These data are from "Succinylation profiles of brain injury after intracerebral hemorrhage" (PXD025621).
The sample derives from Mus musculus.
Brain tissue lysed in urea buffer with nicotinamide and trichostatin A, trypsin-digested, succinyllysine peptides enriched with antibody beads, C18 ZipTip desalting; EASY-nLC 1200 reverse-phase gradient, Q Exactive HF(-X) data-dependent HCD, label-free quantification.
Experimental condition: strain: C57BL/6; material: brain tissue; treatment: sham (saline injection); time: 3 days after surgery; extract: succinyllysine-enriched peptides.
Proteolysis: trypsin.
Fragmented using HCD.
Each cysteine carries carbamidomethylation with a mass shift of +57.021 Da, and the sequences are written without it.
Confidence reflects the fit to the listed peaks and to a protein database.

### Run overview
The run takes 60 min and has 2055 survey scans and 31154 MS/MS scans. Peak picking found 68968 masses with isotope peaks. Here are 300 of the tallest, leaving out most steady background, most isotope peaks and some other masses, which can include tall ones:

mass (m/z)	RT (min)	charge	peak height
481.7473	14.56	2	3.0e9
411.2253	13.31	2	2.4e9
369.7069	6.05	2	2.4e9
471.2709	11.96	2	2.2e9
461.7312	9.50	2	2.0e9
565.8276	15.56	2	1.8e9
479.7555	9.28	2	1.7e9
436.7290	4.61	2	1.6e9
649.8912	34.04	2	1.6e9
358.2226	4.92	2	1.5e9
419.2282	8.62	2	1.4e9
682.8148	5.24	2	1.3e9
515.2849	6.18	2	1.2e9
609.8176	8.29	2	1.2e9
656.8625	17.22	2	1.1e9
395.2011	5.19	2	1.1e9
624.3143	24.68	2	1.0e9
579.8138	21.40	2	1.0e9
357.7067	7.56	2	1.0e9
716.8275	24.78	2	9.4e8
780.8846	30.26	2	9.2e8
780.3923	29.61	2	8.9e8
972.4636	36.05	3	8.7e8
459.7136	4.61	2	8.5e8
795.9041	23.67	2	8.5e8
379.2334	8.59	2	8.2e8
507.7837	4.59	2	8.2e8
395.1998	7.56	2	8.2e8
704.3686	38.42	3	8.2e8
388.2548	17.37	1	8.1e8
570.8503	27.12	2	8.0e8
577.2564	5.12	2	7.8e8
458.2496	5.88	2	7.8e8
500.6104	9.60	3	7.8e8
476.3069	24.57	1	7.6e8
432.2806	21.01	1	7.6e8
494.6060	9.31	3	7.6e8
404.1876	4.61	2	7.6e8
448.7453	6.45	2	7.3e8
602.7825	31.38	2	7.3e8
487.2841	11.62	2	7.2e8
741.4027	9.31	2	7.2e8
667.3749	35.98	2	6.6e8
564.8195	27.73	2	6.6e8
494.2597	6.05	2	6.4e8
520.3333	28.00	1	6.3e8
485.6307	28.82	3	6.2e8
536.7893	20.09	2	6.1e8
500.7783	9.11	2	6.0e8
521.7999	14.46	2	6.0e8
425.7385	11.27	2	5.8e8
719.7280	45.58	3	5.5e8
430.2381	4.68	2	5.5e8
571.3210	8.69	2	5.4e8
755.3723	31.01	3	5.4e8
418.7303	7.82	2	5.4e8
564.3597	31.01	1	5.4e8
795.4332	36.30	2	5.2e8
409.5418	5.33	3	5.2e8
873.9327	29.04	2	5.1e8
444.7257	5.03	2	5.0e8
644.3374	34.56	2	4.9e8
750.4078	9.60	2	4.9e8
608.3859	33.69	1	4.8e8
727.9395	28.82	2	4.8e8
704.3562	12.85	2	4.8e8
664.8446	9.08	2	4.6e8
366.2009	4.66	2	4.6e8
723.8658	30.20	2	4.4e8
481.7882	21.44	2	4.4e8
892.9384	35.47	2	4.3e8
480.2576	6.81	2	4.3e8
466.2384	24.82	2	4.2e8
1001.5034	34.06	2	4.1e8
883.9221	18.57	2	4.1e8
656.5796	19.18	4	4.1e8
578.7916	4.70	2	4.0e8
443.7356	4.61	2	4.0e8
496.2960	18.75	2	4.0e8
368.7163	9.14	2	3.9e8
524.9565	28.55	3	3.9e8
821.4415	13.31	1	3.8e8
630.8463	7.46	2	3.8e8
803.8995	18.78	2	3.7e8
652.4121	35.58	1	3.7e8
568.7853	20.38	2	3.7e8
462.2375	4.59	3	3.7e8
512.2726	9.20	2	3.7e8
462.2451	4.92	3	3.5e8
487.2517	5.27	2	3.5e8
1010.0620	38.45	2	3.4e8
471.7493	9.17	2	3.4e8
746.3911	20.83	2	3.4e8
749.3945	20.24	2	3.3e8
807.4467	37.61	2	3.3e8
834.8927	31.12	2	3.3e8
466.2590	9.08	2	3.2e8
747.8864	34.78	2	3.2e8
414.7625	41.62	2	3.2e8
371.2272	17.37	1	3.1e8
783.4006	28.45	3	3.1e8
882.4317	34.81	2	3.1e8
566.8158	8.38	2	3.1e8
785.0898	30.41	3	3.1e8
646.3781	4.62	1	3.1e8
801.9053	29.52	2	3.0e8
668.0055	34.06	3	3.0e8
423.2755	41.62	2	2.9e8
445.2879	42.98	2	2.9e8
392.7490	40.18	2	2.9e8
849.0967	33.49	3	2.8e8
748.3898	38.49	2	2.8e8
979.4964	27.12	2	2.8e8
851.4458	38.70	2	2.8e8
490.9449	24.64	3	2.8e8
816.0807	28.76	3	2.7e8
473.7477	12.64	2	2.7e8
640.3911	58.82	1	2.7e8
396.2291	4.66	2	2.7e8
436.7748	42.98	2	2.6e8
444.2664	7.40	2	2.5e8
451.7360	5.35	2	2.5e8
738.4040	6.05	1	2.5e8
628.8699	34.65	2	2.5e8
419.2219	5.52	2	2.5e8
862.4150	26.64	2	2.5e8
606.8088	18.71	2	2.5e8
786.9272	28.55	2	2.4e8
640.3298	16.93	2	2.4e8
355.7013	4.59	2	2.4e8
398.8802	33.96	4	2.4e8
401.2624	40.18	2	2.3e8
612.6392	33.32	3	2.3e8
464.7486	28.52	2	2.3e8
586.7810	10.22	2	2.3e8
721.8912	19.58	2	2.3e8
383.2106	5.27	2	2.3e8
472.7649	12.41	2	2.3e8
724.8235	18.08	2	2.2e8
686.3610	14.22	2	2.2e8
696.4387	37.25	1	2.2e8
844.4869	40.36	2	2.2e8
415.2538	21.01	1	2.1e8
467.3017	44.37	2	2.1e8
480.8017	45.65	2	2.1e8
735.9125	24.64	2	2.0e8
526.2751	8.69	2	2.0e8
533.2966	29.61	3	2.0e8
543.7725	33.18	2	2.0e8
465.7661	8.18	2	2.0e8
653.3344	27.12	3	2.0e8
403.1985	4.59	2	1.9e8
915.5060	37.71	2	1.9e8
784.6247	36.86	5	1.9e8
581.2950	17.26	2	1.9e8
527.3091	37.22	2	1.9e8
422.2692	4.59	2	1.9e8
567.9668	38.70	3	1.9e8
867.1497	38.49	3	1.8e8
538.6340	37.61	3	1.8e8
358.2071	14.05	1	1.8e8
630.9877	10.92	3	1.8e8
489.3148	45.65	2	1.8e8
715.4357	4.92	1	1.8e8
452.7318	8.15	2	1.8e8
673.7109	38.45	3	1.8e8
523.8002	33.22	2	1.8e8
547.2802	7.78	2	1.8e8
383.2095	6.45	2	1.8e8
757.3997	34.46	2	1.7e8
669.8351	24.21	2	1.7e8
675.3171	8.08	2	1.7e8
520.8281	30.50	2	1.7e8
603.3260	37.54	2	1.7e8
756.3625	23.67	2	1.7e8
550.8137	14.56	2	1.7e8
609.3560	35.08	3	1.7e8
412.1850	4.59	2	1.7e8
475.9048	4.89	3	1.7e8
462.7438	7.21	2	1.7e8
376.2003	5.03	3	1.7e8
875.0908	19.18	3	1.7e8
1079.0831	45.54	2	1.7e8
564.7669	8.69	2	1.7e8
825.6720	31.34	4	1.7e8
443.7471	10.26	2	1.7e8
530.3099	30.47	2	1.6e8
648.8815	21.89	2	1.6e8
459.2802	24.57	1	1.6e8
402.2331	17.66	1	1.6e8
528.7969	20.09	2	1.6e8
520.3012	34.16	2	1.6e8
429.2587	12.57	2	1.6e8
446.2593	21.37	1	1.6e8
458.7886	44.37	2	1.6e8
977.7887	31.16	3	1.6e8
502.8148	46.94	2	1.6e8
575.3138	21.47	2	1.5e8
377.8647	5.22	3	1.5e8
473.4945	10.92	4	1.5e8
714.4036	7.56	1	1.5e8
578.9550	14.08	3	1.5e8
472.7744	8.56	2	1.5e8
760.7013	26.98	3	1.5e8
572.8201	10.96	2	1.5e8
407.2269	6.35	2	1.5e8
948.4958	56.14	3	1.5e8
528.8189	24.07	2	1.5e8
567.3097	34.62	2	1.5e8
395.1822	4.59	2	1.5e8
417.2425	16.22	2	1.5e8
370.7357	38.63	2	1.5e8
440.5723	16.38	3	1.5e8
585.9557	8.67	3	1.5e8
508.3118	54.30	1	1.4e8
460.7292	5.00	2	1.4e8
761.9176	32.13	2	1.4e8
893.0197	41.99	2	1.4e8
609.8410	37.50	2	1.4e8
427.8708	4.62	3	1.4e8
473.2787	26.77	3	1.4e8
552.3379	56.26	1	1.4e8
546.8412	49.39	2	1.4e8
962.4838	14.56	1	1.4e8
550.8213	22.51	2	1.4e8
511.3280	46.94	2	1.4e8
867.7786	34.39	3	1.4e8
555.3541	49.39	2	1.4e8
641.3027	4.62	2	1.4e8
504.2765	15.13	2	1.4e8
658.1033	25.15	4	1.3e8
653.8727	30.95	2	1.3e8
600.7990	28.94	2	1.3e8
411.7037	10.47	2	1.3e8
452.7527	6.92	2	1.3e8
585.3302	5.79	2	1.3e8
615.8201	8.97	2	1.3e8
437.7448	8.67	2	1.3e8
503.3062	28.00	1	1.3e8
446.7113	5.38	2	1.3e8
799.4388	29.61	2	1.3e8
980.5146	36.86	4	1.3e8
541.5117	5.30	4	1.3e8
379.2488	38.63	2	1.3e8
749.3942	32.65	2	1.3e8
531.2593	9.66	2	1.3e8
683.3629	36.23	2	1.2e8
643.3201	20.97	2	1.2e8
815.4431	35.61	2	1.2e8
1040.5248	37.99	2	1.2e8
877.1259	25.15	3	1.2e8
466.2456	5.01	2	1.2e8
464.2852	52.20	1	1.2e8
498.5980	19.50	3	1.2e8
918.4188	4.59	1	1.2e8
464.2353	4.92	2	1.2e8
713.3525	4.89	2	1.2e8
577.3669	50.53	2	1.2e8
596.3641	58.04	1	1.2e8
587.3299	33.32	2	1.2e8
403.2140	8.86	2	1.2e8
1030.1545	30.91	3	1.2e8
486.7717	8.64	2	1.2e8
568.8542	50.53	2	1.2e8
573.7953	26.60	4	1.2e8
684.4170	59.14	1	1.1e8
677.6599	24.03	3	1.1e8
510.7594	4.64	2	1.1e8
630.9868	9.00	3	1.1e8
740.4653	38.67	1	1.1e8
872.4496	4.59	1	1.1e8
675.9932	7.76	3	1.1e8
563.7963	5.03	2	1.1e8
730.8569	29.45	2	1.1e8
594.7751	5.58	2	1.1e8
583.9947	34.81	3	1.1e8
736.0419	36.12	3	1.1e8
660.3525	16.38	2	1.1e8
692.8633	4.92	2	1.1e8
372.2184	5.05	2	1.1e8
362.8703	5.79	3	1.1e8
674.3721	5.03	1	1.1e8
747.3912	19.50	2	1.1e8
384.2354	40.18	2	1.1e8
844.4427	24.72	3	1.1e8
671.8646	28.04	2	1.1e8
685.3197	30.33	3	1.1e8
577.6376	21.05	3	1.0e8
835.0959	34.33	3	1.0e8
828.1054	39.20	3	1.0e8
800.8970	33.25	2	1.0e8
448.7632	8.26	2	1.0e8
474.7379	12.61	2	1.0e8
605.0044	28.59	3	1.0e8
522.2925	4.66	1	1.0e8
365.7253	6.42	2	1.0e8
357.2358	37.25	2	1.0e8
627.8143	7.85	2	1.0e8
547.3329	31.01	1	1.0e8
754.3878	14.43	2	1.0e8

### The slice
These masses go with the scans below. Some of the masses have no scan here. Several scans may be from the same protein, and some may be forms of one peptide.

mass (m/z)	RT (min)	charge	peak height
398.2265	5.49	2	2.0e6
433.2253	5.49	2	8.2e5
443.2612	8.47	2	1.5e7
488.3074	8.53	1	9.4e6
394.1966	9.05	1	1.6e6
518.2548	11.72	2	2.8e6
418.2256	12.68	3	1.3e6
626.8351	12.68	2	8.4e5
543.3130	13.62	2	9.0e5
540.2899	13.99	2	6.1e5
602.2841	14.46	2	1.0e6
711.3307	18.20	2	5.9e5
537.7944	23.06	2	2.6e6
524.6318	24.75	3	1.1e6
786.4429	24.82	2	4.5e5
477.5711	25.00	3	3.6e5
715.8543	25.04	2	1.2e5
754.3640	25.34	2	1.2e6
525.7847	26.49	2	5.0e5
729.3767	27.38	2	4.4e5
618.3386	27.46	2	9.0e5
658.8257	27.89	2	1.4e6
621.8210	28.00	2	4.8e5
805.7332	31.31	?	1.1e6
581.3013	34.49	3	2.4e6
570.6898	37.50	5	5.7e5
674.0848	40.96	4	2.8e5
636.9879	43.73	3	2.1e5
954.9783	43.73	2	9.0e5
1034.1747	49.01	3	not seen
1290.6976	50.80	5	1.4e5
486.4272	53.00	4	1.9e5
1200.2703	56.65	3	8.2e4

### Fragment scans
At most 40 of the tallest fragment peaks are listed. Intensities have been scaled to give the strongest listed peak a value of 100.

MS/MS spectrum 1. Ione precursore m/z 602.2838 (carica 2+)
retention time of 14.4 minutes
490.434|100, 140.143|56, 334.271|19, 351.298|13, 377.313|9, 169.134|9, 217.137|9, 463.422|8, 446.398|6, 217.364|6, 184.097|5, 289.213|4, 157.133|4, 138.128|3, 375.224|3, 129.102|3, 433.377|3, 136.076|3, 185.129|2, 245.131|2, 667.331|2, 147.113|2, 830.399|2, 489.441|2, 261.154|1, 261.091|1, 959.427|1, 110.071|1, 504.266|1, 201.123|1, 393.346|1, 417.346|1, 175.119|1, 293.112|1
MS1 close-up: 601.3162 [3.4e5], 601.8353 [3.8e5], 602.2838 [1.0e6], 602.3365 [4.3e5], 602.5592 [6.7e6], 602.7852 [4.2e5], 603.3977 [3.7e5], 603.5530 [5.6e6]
Labelled peaks: 147.113 [y1 +K] | 375.224 [y2 +K[+100.0160]] | 504.266 [y3 +E] | 667.331 [y4 +Y] | 830.399 [y5 +Y] | 959.427 [y6 +E] | 245.131 [b2 +IM] | 129.102 [y1-H2O] | 217.137 [a2] | 136.076 [Imm-Y]
Putative peptide: IMEYYEK[+100.0160]K 90%

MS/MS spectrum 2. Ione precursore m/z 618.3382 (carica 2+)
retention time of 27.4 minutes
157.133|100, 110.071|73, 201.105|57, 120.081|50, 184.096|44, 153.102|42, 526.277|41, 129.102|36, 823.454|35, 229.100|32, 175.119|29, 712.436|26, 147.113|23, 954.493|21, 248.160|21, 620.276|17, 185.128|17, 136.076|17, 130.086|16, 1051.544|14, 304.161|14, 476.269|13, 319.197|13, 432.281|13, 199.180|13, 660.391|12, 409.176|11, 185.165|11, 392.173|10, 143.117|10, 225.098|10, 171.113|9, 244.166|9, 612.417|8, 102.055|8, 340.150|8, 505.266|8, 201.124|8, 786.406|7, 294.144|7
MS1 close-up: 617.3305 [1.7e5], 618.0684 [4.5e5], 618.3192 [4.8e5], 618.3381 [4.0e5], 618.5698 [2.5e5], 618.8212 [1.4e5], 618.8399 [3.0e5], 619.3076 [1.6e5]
Labelled peaks: 147.113 [y1 +K] | 248.160 [y2 +T] | 319.197 [y3 +A] | 432.281 [y4 +I] | 660.391 [y5 +K[+100.0160]] | 823.454 [y6 +Y] | 954.493 [y7 +M] | 1051.544 [y8 +P] | 526.277 [y8(2+)] | 185.128 [b2 +AI] | 129.102 [y1-H2O] | 130.086 [y1-NH3] | 157.133 [a2] | 505.266 [YK[+100.0160]I internal] | 620.276 [PMYK[+100.0160] internal] | 136.076 [Imm-Y]
Putative peptide: AIPMYK[+100.0160]IATK 99%

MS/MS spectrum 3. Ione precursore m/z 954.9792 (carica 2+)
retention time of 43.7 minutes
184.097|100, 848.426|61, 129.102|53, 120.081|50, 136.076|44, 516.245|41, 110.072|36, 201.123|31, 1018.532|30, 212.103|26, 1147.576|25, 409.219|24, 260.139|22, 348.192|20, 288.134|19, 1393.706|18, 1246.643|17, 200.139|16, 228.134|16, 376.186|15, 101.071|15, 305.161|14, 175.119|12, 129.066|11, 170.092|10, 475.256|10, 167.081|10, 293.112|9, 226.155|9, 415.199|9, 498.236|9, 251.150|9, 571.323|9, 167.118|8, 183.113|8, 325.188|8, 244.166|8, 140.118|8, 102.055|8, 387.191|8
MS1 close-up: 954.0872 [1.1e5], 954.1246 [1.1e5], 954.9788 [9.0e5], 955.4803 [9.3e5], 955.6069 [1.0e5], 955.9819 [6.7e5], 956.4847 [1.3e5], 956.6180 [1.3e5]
Labelled peaks: 175.119 [y1 +R] | 409.219 [y3 +FS] | 848.426 [y7] | 1018.532 [y9 +GL] | 1147.576 [y10 +E] | 1246.643 [y11 +V] | 1393.706 [y12 +F] | 288.134 [b2 +TW] | 516.245 [b3 +K[+100.0160]] | 498.236 [b3-H2O] | 260.139 [a2] | 325.188 [PIN internal] | 376.186 [FVE internal] | 475.256 [K[+100.0160]FV internal] | 102.055 [Imm-E] | 120.081 [Imm-F]
Putative peptide: TWK[+100.0160]FVEGLPINDFSR 99%

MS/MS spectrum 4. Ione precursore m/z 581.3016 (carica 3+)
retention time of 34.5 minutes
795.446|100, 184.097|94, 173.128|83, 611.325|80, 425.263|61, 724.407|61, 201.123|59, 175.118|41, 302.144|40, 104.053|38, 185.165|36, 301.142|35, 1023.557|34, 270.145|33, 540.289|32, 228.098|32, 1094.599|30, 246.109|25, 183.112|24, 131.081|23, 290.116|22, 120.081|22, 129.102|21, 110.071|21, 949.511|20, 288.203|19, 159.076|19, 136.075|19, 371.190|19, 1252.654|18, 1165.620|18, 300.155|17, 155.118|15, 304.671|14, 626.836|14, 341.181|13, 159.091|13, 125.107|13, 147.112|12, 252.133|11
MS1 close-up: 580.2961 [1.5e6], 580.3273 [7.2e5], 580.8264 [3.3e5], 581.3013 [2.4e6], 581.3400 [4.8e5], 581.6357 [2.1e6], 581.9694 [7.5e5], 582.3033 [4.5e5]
Labelled peaks: 175.118 [y1 +R] | 288.203 [y2 +I] | 425.263 [y3 +H] | 540.289 [y4 +D] | 611.325 [y5 +A] | 724.407 [y6 +I] | 795.446 [y7 +A] | 1023.557 [y8 +K[+100.0160]] | 1094.599 [y9 +A] | 1165.620 [y10 +A] | 1252.654 [y11 +S] | 626.836 [y11(2+)] | 201.123 [b2 +LS] | 183.112 [b2-H2O] | 270.145 [b3-H2O] | 341.181 [b4-H2O] | 173.128 [a2] | 131.081 [SA-CO internal] | 159.076 [SA internal] | 228.098 [SSA-H2O internal] | 246.109 [SSA internal] | 290.116 [SAM internal] | 300.155 [AK[+100.0160] internal] | 371.190 [AAK[+100.0160] internal] | 104.053 [Imm-M] | 110.071 [Imm-H]
Putative peptide: LSSAMSAAK[+100.0160]AIADHIR 99%

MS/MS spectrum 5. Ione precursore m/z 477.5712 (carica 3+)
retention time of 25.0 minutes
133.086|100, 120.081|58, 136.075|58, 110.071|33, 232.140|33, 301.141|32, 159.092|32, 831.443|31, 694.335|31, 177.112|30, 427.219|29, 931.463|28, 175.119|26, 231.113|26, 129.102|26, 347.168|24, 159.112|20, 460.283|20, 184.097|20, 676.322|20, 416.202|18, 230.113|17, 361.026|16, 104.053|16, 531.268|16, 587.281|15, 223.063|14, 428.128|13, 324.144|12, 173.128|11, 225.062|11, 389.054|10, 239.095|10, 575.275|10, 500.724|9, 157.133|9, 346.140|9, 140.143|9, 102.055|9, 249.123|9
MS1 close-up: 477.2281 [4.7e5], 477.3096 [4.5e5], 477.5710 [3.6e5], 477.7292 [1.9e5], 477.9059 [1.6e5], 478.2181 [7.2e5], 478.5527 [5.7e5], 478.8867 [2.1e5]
Labelled peaks: 175.119 [y1 +R] | 531.268 [y4 +VCP] | 694.335 [y5 +Y] | 416.202 [y6(2+) +H] | 587.281 [y9(2+) +GVW] | 500.724 [y7-NH3(2+)] | 110.071 [Imm-H] | 136.075 [Imm-Y] | 159.092 [Imm-W]
Putative peptide: GSIGVWHYVCPR 90%

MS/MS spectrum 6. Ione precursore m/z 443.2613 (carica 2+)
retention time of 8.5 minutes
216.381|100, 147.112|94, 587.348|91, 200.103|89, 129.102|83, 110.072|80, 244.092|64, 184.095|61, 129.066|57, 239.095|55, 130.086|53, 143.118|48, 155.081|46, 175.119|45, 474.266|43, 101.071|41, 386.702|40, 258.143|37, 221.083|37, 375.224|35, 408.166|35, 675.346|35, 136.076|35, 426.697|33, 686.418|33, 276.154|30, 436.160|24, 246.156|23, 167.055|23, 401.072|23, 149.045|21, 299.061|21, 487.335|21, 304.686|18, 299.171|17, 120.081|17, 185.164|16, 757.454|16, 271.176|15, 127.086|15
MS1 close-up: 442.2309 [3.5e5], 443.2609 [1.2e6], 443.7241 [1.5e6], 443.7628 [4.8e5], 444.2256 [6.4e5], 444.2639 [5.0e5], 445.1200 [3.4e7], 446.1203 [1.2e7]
Labelled peaks: 175.119 [y1 +R] | 246.156 [y2 +A] | 474.266 [y3 +K[+100.0160]] | 587.348 [y4 +I] | 686.418 [y5 +V] | 757.454 [y6 +A] | 129.066 [b2 +GA] | 200.103 [b3 +A] | 299.171 [b4 +V] | 101.071 [a2] | 271.176 [a4]
Putative peptide: GAAVIK[+100.0160]AR 99%

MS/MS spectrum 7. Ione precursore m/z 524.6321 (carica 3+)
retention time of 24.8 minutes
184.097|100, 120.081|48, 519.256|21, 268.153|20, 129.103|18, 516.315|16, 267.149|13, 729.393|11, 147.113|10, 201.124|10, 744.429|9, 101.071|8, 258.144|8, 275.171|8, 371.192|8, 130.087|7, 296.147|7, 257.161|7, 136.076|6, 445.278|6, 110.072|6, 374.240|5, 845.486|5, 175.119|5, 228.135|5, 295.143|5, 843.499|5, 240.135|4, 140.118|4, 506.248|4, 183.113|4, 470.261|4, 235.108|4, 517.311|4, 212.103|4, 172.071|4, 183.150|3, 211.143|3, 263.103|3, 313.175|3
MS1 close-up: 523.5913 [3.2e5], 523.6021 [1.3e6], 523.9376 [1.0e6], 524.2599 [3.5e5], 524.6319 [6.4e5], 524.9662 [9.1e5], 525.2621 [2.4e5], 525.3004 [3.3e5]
Labelled peaks: 147.113 [y1 +K] | 275.171 [y2 +Q] | 374.240 [y3 +V] | 445.278 [y4 +A] | 516.315 [y5 +A] | 744.429 [y6 +K[+100.0160]] | 843.499 [y7 +V] | 257.161 [b2 +KQ] | 519.256 [b4 +DF] | 729.393 [b6 +PL] | 129.103 [y1-H2O] | 130.087 [y1-NH3] | 258.144 [y2-NH3] | 240.135 [b2-NH3] | 120.081 [b2-H2O(2+)] | 371.192 [K[+100.0160]AA internal] | 470.261 [VK[+100.0160]AA internal] | 101.071 [Imm-Q]
Putative peptide: KQDFPLVK[+100.0160]AAVQK 99%

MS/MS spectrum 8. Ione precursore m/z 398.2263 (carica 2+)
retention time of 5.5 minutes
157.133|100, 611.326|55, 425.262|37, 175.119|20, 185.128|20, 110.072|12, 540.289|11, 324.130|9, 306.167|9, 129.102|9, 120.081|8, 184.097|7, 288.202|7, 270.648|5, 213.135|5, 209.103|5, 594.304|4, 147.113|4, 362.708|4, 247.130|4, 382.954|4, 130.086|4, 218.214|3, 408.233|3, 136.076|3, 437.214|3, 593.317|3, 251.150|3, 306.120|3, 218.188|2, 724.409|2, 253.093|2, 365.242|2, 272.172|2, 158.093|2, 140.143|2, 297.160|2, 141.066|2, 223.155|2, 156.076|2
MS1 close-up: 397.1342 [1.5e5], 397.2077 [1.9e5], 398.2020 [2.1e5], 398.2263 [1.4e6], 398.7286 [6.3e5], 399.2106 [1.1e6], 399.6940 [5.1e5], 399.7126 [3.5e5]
Compared with scan 4, this peptide measures about 946.44 Da lighter. Shared peaks include that scan's y1, y2, y3, y4, y5 and y6.
Labelled peaks: 175.119 [y1 +R] | 288.202 [y2 +I] | 425.262 [y3 +H] | 540.289 [y4 +D] | 270.648 [y4(2+)] | 611.326 [y5 +A] | 306.167 [y5(2+)] | 724.409 [y6 +I] | 362.708 [y6(2+)] | 185.128 [b2 +AI] | 158.093 [y1-NH3] | 408.233 [y3-NH3] | 593.317 [y5-H2O] | 594.304 [y5-NH3] | 297.160 [y5-H2O(2+)] | 157.133 [a2] | 223.155 [HI-CO internal] | 251.150 [HI internal] | 253.093 [DH internal] | 324.130 [ADH internal] | 437.214 [IADH internal] | 110.072 [Imm-H]
Putative peptide: AIADHIR 99%

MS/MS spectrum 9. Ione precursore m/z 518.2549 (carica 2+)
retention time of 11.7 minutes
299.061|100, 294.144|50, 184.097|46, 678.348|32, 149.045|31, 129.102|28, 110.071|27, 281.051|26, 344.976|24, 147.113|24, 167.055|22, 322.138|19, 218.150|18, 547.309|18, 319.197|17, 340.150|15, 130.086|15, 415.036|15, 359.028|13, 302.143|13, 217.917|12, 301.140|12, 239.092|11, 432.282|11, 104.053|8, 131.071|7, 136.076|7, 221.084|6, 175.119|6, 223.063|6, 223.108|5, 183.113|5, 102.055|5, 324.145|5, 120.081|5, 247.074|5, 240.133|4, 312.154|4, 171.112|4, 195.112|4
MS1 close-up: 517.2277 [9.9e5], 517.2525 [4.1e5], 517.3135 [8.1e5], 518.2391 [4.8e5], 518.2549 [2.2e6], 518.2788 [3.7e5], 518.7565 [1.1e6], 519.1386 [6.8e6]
Labelled peaks: 147.113 [y1 +K] | 218.150 [y2 +A] | 319.197 [y3 +T] | 432.282 [y4 +L] | 547.309 [y5 +D] | 678.348 [y6 +M] | 129.102 [y1-H2O] | 130.086 [y1-NH3] | 340.150 [b2-H2O] | 102.055 [a1] | 104.053 [Imm-M]
Putative peptide: EK[+100.0160]MDLTAK 99%

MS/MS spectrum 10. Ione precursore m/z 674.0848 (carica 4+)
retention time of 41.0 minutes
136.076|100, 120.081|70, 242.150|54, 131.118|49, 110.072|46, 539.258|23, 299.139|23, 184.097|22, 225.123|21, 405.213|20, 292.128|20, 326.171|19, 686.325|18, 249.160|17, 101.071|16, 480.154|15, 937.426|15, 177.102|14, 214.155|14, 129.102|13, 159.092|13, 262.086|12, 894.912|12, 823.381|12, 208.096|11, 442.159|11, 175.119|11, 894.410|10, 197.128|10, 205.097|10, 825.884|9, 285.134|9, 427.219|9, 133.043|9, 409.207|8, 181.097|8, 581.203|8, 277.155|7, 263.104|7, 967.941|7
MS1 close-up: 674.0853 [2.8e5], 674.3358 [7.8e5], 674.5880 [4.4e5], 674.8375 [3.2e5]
Labelled peaks: 175.119 [y1 +R] | 539.258 [y5] | 686.325 [y6 +F] | 823.381 [y7 +H] | 937.426 [y8 +N] | 825.884 [y13(2+)] | 894.410 [y14(2+) +H] | 967.941 [y15(2+) +F] | 242.150 [b2 +LQ] | 225.123 [b2-NH3] | 214.155 [a2] | 177.102 [FG-CO internal] | 205.097 [FG internal] | 249.160 [LY-CO internal] | 277.155 [LY internal] | 285.134 [FH internal] | 292.128 [YQ internal] | 405.213 [QLY internal] | 101.071 [Imm-Q] | 110.072 [Imm-H] | 120.081 [Imm-F] | 136.076 [Imm-Y] | 159.092 [Imm-W] | 894.912 [y14(2+) isotope]
Putative peptide: LQLYQLFHYLNHWNHFGSGYR 90%

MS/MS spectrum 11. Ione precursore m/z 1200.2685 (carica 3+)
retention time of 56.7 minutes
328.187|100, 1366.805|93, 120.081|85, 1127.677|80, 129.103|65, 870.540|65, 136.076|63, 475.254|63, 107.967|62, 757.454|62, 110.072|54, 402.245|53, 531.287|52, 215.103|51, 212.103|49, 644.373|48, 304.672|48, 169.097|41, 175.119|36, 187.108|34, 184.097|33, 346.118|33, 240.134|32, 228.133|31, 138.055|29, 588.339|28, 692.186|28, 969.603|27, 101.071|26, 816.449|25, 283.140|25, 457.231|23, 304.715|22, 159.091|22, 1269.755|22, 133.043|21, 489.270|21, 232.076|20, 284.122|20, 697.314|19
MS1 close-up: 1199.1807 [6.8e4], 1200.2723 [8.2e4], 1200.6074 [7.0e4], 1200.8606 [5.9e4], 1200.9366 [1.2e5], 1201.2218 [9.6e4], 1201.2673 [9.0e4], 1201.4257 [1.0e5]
Labelled peaks: 175.119 [y1 +R] | 402.245 [y3 +NL] | 531.287 [y4 +E] | 644.373 [y5 +L] | 757.454 [y6 +L] | 870.540 [y7 +I] | 1127.677 [y10 +GSI] | 215.103 [b2 +DV] | 328.187 [b3 +I] | 475.254 [b4 +F] | 588.339 [b5 +L] | 187.108 [a2] | 212.103 [NP internal] | 228.133 [NL internal] | 232.076 [AC internal] | 283.140 [ANP internal] | 284.122 [GPE internal] | 346.118 [CAN internal] | 101.071 [Imm-Q] | 120.081 [Imm-F] | 133.043 [Imm-C(cam)]
Putative peptide: DVIFLKDCVGPEVEQACANPDNGSIILLENLR 90%

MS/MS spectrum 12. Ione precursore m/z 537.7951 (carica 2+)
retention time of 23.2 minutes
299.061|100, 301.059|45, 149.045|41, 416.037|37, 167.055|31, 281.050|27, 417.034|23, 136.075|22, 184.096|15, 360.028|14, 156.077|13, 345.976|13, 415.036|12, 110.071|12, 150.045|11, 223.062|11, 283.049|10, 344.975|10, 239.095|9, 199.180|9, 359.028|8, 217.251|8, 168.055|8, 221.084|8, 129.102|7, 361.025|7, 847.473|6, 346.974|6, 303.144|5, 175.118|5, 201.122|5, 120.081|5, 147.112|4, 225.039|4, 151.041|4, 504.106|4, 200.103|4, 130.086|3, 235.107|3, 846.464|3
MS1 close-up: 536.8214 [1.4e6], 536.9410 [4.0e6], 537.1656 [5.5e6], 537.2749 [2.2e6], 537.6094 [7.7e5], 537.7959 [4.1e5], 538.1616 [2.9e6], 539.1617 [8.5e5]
Labelled peaks: 147.112 [y1 +K] | 846.464 [y7] | 129.102 [y1-H2O] | 130.086 [y1-NH3] | 201.122 [a1] | 120.081 [Imm-F]
Putative peptide: K[+100.0160]QDFPLVK 85%

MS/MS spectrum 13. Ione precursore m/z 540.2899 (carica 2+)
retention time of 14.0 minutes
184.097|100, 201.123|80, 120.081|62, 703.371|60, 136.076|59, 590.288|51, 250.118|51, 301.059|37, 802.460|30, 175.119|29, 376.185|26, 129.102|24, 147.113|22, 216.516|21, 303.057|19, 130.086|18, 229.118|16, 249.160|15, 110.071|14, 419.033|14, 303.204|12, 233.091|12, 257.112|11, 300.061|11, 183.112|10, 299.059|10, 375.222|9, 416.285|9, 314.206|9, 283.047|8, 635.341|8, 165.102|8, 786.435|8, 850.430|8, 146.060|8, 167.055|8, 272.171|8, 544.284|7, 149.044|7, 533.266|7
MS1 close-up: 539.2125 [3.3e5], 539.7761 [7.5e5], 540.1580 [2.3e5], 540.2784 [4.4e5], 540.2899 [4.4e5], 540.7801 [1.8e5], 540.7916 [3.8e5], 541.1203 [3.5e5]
Labelled peaks: 147.113 [y1 +K] | 303.204 [y3 +GV] | 416.285 [y4 +L] | 802.460 [y7 +GTK[+100.0160]] | 129.102 [y1-H2O] | 130.086 [y1-NH3] | 250.118 [a2] | 136.076 [Imm-Y]
Putative peptide: NYGTK[+100.0160]LGVK 99%

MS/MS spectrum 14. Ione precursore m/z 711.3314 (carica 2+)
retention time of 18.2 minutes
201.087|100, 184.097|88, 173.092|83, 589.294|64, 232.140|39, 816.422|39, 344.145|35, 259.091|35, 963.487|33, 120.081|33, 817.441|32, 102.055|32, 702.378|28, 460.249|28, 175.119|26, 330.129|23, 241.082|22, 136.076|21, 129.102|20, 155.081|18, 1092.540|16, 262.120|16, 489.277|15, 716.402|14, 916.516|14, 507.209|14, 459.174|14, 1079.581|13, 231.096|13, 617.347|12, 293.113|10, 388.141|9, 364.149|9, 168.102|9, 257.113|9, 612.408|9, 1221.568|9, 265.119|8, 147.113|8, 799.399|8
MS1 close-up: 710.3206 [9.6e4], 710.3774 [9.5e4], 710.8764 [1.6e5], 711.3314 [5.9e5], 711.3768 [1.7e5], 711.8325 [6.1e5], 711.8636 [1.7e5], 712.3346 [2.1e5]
Labelled peaks: 175.119 [y1 +R] | 232.140 [y2 +G] | 460.249 [y3 +K[+100.0160]] | 589.294 [y4 +E] | 702.378 [y5 +I] | 816.422 [y6 +N] | 963.487 [y7 +F] | 1092.540 [y8 +E] | 1221.568 [y9 +E] | 201.087 [b2 +AE] | 330.129 [b3 +E] | 459.174 [b4 +E] | 799.399 [y6-NH3] | 173.092 [a2] | 231.096 [EE-CO internal] | 241.082 [EE-H2O internal] | 259.091 [EE internal] | 262.120 [FN internal] | 102.055 [Imm-E] | 120.081 [Imm-F]
Putative peptide: AEEEFNIEK[+100.0160]GR 99%

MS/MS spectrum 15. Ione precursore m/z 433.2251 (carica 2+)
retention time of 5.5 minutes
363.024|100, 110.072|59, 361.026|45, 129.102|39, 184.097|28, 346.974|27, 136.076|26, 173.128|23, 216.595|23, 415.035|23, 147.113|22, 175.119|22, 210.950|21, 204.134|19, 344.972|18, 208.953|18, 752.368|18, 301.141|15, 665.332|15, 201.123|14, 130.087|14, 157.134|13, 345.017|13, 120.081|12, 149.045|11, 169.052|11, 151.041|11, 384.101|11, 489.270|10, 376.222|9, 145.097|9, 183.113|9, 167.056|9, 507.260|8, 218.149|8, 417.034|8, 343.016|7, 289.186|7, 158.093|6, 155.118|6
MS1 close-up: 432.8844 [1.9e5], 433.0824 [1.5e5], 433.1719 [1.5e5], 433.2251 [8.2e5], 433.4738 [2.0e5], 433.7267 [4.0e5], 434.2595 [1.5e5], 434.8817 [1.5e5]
Relative to scan 4, the neutral mass is about 876.45 Da lighter. The peaks in common include scan 4's b2. Shifted by that mass: scan 4's y8 to 147.113 (y1 here), y9 to 218.149 (y2 here).
Labelled peaks: 147.113 [y1 +K] | 218.149 [y2 +A] | 289.186 [y3 +A] | 376.222 [y4 +S] | 507.260 [y5 +M] | 665.332 [y7 +SA] | 752.368 [y8 +S] | 201.123 [b2 +LS] | 129.102 [y1-H2O] | 130.087 [y1-NH3] | 183.113 [b2-H2O] | 173.128 [a2]
Putative peptide: LSSAMSAAK 99%

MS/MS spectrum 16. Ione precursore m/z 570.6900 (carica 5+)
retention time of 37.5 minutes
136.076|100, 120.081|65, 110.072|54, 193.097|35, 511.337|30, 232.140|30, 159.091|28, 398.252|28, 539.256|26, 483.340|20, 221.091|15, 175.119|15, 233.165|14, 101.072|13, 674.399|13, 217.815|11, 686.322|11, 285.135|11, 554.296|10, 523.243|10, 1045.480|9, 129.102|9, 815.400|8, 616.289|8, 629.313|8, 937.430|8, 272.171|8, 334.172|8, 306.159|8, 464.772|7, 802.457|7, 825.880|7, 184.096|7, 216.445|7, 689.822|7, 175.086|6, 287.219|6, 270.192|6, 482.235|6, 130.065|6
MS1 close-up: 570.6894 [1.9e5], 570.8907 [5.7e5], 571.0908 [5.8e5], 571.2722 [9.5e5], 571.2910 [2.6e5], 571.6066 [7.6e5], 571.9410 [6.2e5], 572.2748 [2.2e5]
Against scan 10, this peptide measures about 156.10 Da heavier. Recurring here: that scan's y1, y5, y6, y8 and y13(2+). Moved by the same mass: that scan's b2 to 398.252 (b3 here).
Labelled peaks: 175.119 [y1 +R] | 482.235 [y4 +SGY] | 539.256 [y5 +G] | 686.322 [y6 +F] | 937.430 [y8 +NH] | 825.880 [y13(2+)] | 270.192 [b2 +RL] | 398.252 [b3 +Q] | 511.337 [b4 +L] | 674.399 [b5 +Y] | 802.457 [b6 +Q] | 483.340 [a4] | 193.097 [GY-CO internal] | 221.091 [GY internal] | 285.135 [FH internal] | 101.072 [Imm-Q] | 110.072 [Imm-H] | 120.081 [Imm-F] | 136.076 [Imm-Y] | 159.091 [Imm-W]
Putative peptide: RLQLYQLFHYLNHWNHFGSGYR 99%

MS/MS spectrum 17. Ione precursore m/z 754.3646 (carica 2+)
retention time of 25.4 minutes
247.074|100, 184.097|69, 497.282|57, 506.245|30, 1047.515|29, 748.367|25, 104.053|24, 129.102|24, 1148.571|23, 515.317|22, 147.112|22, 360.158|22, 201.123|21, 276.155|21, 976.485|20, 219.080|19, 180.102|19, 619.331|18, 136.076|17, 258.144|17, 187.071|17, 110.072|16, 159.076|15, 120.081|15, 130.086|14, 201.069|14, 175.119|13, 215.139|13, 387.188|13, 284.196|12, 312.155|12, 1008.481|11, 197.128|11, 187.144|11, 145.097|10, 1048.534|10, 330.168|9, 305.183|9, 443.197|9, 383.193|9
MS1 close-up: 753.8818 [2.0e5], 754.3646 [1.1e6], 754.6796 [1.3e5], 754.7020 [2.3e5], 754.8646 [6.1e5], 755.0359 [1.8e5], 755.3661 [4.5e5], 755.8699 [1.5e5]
Labelled peaks: 147.112 [y1 +K] | 276.155 [y2 +E] | 506.245 [y4 +TE] | 619.331 [y5 +L] | 748.367 [y6 +E] | 976.485 [y7 +K[+100.0160]] | 1047.515 [y8 +A] | 1148.571 [y9 +T] | 247.074 [b2 +MD] | 360.158 [b3 +L] | 129.102 [y1-H2O] | 130.086 [y1-NH3] | 258.144 [y2-H2O] | 387.188 [y3-H2O] | 443.197 [b4-H2O] | 219.080 [a2] | 187.144 [LT-CO internal] | 197.128 [LT-H2O internal] | 215.139 [LT internal] | 312.155 [DLT-H2O internal] | 330.168 [DLT internal] | 104.053 [Imm-M]
Putative peptide: MDLTAK[+100.0160]ELTEEK 99%

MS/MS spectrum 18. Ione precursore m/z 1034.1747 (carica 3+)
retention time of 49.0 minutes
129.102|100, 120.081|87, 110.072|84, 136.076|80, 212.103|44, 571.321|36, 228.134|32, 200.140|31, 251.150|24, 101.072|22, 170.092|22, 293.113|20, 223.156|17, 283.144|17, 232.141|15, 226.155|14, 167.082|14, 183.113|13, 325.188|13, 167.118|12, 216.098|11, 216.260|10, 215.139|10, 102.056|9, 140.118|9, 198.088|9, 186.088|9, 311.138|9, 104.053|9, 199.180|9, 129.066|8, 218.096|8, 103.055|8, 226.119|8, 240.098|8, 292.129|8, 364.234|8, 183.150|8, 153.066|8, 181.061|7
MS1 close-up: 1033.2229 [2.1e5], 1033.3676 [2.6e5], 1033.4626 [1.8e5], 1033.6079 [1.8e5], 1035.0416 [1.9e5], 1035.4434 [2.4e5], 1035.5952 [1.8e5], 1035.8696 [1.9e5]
Labelled peaks: nothing assigned
Putative peptide: no reliable match

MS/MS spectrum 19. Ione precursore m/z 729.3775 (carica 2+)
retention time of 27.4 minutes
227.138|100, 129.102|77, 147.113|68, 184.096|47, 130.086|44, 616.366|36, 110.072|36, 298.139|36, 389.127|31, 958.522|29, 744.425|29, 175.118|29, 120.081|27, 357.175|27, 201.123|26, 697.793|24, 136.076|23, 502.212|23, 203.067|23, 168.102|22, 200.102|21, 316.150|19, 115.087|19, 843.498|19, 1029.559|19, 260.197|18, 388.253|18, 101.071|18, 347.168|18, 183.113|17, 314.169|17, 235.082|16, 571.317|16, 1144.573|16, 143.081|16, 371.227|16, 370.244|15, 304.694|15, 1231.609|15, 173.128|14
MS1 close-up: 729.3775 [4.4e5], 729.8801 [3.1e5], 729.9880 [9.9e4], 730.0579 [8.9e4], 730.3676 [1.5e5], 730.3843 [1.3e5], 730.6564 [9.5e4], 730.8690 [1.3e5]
Labelled peaks: 147.113 [y1 +K] | 260.197 [y2 +I] | 388.253 [y3 +Q] | 616.366 [y4 +K[+100.0160]] | 744.425 [y5 +Q] | 843.498 [y6 +V] | 958.522 [y7 +D] | 1029.559 [y8 +A] | 1144.573 [y9 +D] | 1231.609 [y10 +S] | 227.138 [b2 +[+42.0106]-AL] | 314.169 [b3 +S] | 129.102 [y1-H2O] | 130.086 [y1-NH3] | 370.244 [y3-H2O] | 371.227 [y3-NH3] | 173.128 [LS-CO internal] | 183.113 [LS-H2O internal] | 201.123 [LS internal] | 203.067 [SD internal] | 298.139 [LSD-H2O internal] | 316.150 [LSD internal] | 357.175 [QK[+100.0160] internal] | 389.127 [SDAD internal] | 101.071 [Imm-Q]
Putative peptide: [+42.0106]-ALSDADVQK[+100.0160]QIK 99%

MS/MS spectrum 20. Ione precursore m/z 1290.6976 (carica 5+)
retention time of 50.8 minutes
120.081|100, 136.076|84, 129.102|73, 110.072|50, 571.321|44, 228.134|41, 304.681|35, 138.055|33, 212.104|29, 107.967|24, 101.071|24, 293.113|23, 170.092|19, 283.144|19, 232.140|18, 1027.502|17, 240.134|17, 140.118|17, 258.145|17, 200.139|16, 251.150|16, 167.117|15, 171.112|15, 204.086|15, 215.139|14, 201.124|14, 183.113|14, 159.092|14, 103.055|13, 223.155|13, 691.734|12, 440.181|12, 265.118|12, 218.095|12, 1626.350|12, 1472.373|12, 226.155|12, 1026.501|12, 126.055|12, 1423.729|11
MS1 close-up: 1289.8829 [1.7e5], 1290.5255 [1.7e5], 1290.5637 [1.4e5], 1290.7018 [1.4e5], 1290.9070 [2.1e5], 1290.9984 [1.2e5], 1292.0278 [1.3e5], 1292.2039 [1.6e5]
Labelled peaks: nothing assigned
Putative peptide: no confident match

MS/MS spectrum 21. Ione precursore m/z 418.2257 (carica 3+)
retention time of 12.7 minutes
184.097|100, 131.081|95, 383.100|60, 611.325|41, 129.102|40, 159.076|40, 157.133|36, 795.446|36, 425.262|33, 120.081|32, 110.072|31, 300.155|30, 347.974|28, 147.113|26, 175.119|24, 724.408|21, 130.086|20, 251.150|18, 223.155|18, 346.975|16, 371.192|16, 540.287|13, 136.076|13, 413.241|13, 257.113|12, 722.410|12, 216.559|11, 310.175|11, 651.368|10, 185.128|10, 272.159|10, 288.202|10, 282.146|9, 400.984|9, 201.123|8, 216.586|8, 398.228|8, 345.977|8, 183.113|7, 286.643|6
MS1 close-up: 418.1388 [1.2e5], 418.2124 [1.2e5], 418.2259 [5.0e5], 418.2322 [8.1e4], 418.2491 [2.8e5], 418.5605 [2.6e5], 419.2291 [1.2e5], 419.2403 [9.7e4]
Relative to scan 4, this peptide measures about 489.23 Da lighter. The peaks in common include that scan's y1, y2, y3, y4, y5, y6 and y7.
Labelled peaks: 175.119 [y1 +R] | 288.202 [y2 +I] | 425.262 [y3 +H] | 540.287 [y4 +D] | 611.325 [y5 +A] | 724.408 [y6 +I] | 795.446 [y7 +A] | 398.228 [y7(2+)] | 159.076 [b2 +SA] | 131.081 [a2] | 300.155 [IAD internal] | 371.192 [AAK[+100.0160] internal] | 413.241 [K[+100.0160]AI internal] | 110.072 [Imm-H]
Putative peptide: SAAK[+100.0160]AIADHIR 90%

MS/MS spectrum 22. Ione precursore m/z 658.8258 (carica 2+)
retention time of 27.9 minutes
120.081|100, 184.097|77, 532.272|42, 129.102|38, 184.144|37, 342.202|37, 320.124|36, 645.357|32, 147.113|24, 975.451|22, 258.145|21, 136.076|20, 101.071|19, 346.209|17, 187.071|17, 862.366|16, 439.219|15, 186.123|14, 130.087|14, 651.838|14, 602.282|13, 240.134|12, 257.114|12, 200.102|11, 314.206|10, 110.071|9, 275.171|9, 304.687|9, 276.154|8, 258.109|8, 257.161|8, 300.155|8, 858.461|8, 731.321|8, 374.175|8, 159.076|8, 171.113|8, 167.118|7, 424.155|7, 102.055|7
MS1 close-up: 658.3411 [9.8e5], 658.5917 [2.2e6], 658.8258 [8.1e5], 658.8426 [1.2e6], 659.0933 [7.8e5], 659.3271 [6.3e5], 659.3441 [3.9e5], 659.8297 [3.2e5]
Labelled peaks: 147.113 [y1 +K] | 276.154 [y2 +E] | 439.219 [y3 +Y] | 602.282 [y4 +Y] | 731.321 [y5 +E] | 862.366 [y6 +M] | 975.451 [y7 +I] | 342.202 [b2 +LK[+100.0160]] | 129.102 [y1-H2O] | 130.087 [y1-NH3] | 258.145 [y2-H2O] | 314.206 [a2] | 374.175 [IME internal] | 424.155 [MEY internal] | 102.055 [Imm-E] | 136.076 [Imm-Y]
Putative peptide: LK[+100.0160]IMEYYEK 99%

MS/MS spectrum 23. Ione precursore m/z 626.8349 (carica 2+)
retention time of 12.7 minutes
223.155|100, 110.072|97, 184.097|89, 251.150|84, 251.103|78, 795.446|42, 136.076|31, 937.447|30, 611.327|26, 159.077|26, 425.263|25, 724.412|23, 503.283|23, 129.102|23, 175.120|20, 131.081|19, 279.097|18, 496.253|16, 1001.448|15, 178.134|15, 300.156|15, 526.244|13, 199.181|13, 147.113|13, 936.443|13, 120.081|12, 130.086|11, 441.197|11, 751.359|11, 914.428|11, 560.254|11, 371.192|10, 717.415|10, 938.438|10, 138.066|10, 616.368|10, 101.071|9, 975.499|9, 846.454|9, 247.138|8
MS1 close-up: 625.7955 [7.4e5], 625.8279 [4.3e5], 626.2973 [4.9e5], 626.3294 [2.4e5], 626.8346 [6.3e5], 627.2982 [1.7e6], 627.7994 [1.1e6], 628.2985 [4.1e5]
The same neutral mass as scan 21, in a different charge state and at about the same time. Recurring here: that scan's b2, y1, y3, y5, y6 and y7.
Labelled peaks: 175.120 [y1 +R] | 425.263 [y3 +HI] | 611.327 [y5 +AD] | 724.412 [y6 +I] | 795.446 [y7 +A] | 159.077 [b2 +SA] | 503.283 [y8-H2O(2+)] | 441.197 [b4-NH3] | 131.081 [a2] | 300.156 [IAD internal] | 371.192 [AAK[+100.0160] internal] | 110.072 [Imm-H]
Putative peptide: SAAK[+100.0160]AIADHIR 90%

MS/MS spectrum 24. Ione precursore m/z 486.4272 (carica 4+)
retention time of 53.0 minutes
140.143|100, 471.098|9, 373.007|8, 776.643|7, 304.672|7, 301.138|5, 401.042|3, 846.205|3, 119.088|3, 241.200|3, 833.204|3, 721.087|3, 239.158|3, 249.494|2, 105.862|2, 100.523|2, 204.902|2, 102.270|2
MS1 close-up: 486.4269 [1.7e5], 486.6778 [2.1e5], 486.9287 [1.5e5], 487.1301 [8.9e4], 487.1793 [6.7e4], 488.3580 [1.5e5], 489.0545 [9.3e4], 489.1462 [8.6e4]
Labelled peaks: nothing assigned
Putative peptide: no confident match

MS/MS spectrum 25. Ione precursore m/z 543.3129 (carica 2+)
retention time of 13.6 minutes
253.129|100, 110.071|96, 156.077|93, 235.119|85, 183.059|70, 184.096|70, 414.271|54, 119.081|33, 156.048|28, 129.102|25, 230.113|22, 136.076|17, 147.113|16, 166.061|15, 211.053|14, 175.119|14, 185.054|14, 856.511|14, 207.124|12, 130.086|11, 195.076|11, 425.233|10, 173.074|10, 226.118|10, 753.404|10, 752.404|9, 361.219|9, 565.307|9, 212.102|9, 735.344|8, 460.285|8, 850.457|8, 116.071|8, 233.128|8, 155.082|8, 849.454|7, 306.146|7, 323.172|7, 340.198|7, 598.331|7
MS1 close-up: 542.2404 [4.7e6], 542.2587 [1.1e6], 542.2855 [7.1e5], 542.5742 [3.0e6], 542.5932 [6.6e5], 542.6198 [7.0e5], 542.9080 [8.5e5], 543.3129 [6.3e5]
Labelled peaks: nothing assigned
Putative peptide: no peptide assigned

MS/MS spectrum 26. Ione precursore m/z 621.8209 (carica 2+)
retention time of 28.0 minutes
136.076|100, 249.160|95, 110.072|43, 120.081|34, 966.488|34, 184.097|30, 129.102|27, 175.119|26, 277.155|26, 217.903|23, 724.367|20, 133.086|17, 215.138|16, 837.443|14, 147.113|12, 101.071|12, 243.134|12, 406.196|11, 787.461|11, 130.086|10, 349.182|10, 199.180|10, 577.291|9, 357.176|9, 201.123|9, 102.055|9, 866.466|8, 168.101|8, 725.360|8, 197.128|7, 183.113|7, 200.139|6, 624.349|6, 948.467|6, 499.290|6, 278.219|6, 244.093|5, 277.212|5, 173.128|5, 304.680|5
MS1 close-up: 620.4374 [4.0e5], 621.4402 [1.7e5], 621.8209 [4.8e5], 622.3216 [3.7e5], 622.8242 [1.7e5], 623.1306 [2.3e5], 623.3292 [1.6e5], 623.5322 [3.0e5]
Labelled peaks: 175.119 [y1 +R] | 349.182 [y3 +SS] | 577.291 [y4 +K[+100.0160]] | 724.367 [y5 +F] | 837.443 [y6 +I] | 966.488 [y7 +E] | 277.155 [b2 +YI] | 406.196 [b3 +E] | 948.467 [y7-H2O] | 249.160 [a2] | 215.138 [IE-CO internal] | 243.134 [IE internal] | 102.055 [Imm-E] | 120.081 [Imm-F] | 136.076 [Imm-Y]
Putative peptide: YIEIFK[+100.0160]SSR 99%

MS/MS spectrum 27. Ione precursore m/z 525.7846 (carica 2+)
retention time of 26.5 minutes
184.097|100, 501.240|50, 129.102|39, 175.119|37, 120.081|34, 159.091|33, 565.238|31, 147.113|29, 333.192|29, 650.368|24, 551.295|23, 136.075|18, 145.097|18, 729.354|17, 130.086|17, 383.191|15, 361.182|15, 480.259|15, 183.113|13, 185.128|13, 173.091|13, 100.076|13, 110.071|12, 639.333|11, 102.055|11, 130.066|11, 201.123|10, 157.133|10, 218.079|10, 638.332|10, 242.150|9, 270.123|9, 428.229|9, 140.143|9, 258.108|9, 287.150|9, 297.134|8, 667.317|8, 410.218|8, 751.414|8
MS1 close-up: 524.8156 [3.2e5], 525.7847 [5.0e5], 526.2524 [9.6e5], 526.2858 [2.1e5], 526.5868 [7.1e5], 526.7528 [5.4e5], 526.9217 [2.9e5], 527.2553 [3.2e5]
Labelled peaks: 147.113 [y1 +K] | 333.192 [y2 +W] | 480.259 [y3 +F] | 551.295 [y4 +A] | 650.368 [y5 +V] | 173.091 [b2 +AT] | 129.102 [y1-H2O] | 130.086 [y1-NH3] | 383.191 [b3-H2O] | 145.097 [a2] | 120.081 [Imm-F] | 159.091 [Imm-W]
Putative peptide: ATK[+100.0160]VAFWK 99%

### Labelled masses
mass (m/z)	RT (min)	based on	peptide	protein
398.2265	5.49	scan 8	AIADHIR	Mdh1
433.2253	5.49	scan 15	LSSAMSAAK	Mdh1
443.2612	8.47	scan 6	GAAVIK[+100.0160]AR	Mdh1
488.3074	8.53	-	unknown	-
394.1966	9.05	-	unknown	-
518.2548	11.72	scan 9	EK[+100.0160]MDLTAK	Mdh1
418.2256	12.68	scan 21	SAAK[+100.0160]AIADHIR	Mdh1
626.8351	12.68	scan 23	SAAK[+100.0160]AIADHIR	Mdh1
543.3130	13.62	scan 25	unknown	-
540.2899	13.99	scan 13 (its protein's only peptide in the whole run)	NYGTK[+100.0160]LGVK	Pfkl (rests on one peptide)
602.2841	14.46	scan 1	IMEYYEK[+100.0160]K	Atp6v1e1
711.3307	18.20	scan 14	AEEEFNIEK[+100.0160]GR	Atp6v1e1 (or a close relative)
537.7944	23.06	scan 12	K[+100.0160]QDFPLVK	Atp6v1e1
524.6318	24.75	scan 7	KQDFPLVK[+100.0160]AAVQK	Atp6v1e1
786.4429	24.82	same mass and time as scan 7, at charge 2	KQDFPLVK[+100.0160]AAVQK	Atp6v1e1
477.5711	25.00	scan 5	GSIGVWHYVCPR	Slc6a17
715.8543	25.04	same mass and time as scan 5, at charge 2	GSIGVWHYVCPR	Slc6a17
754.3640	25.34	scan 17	MDLTAK[+100.0160]ELTEEK	Mdh1
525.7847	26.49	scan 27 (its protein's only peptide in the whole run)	ATK[+100.0160]VAFWK	Nlgn3 (rests on one peptide)
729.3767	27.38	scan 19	[+42.0106]-ALSDADVQK[+100.0160]QIK	Atp6v1e1
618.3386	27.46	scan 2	AIPMYK[+100.0160]IATK	Atp6v1e1
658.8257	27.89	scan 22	LK[+100.0160]IMEYYEK	Atp6v1e1
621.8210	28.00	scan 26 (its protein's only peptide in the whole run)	YIEIFK[+100.0160]SSR	Hnrnph1 (or a close relative) (rests on one peptide)
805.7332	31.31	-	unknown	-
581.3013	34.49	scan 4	LSSAMSAAK[+100.0160]AIADHIR	Mdh1
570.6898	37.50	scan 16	RLQLYQLFHYLNHWNHFGSGYR	Fn3krp
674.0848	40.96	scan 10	LQLYQLFHYLNHWNHFGSGYR	Fn3krp
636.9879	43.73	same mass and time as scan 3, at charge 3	TWK[+100.0160]FVEGLPINDFSR	Mdh1
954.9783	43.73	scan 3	TWK[+100.0160]FVEGLPINDFSR	Mdh1
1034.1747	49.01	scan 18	unknown	-
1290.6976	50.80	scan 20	unknown	-
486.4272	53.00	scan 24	unknown	-
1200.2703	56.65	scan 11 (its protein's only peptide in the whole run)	DVIFLKDCVGPEVEQACANPDNGSIILLENLR	Pgk2 (rests on one peptide)

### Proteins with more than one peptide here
- Scans 1, 2, 7, 12, 14, 19 and 22: 7 peptides of V-type proton ATPase subunit E 1 (Atp6v1e1, P50518). These scans cover residues 2-13, 34-44, 51-60 and 138-160 of its 226 residues. 1 of the peptides could also come from a close relative.
- Scans 3, 4, 6, 8, 9, 15, 17, 21 and 23: 8 peptides of Malate dehydrogenase, cytoplasmic (Mdh1, P14152). These scans cover residues 231-238, 240-255 and 296-324 of its 334 residues.
- Scans 10 and 16: 2 peptides of Ketosamine-3-kinase (Fn3krp, Q8K274). These scans cover residues 276-297 of its 309 residues.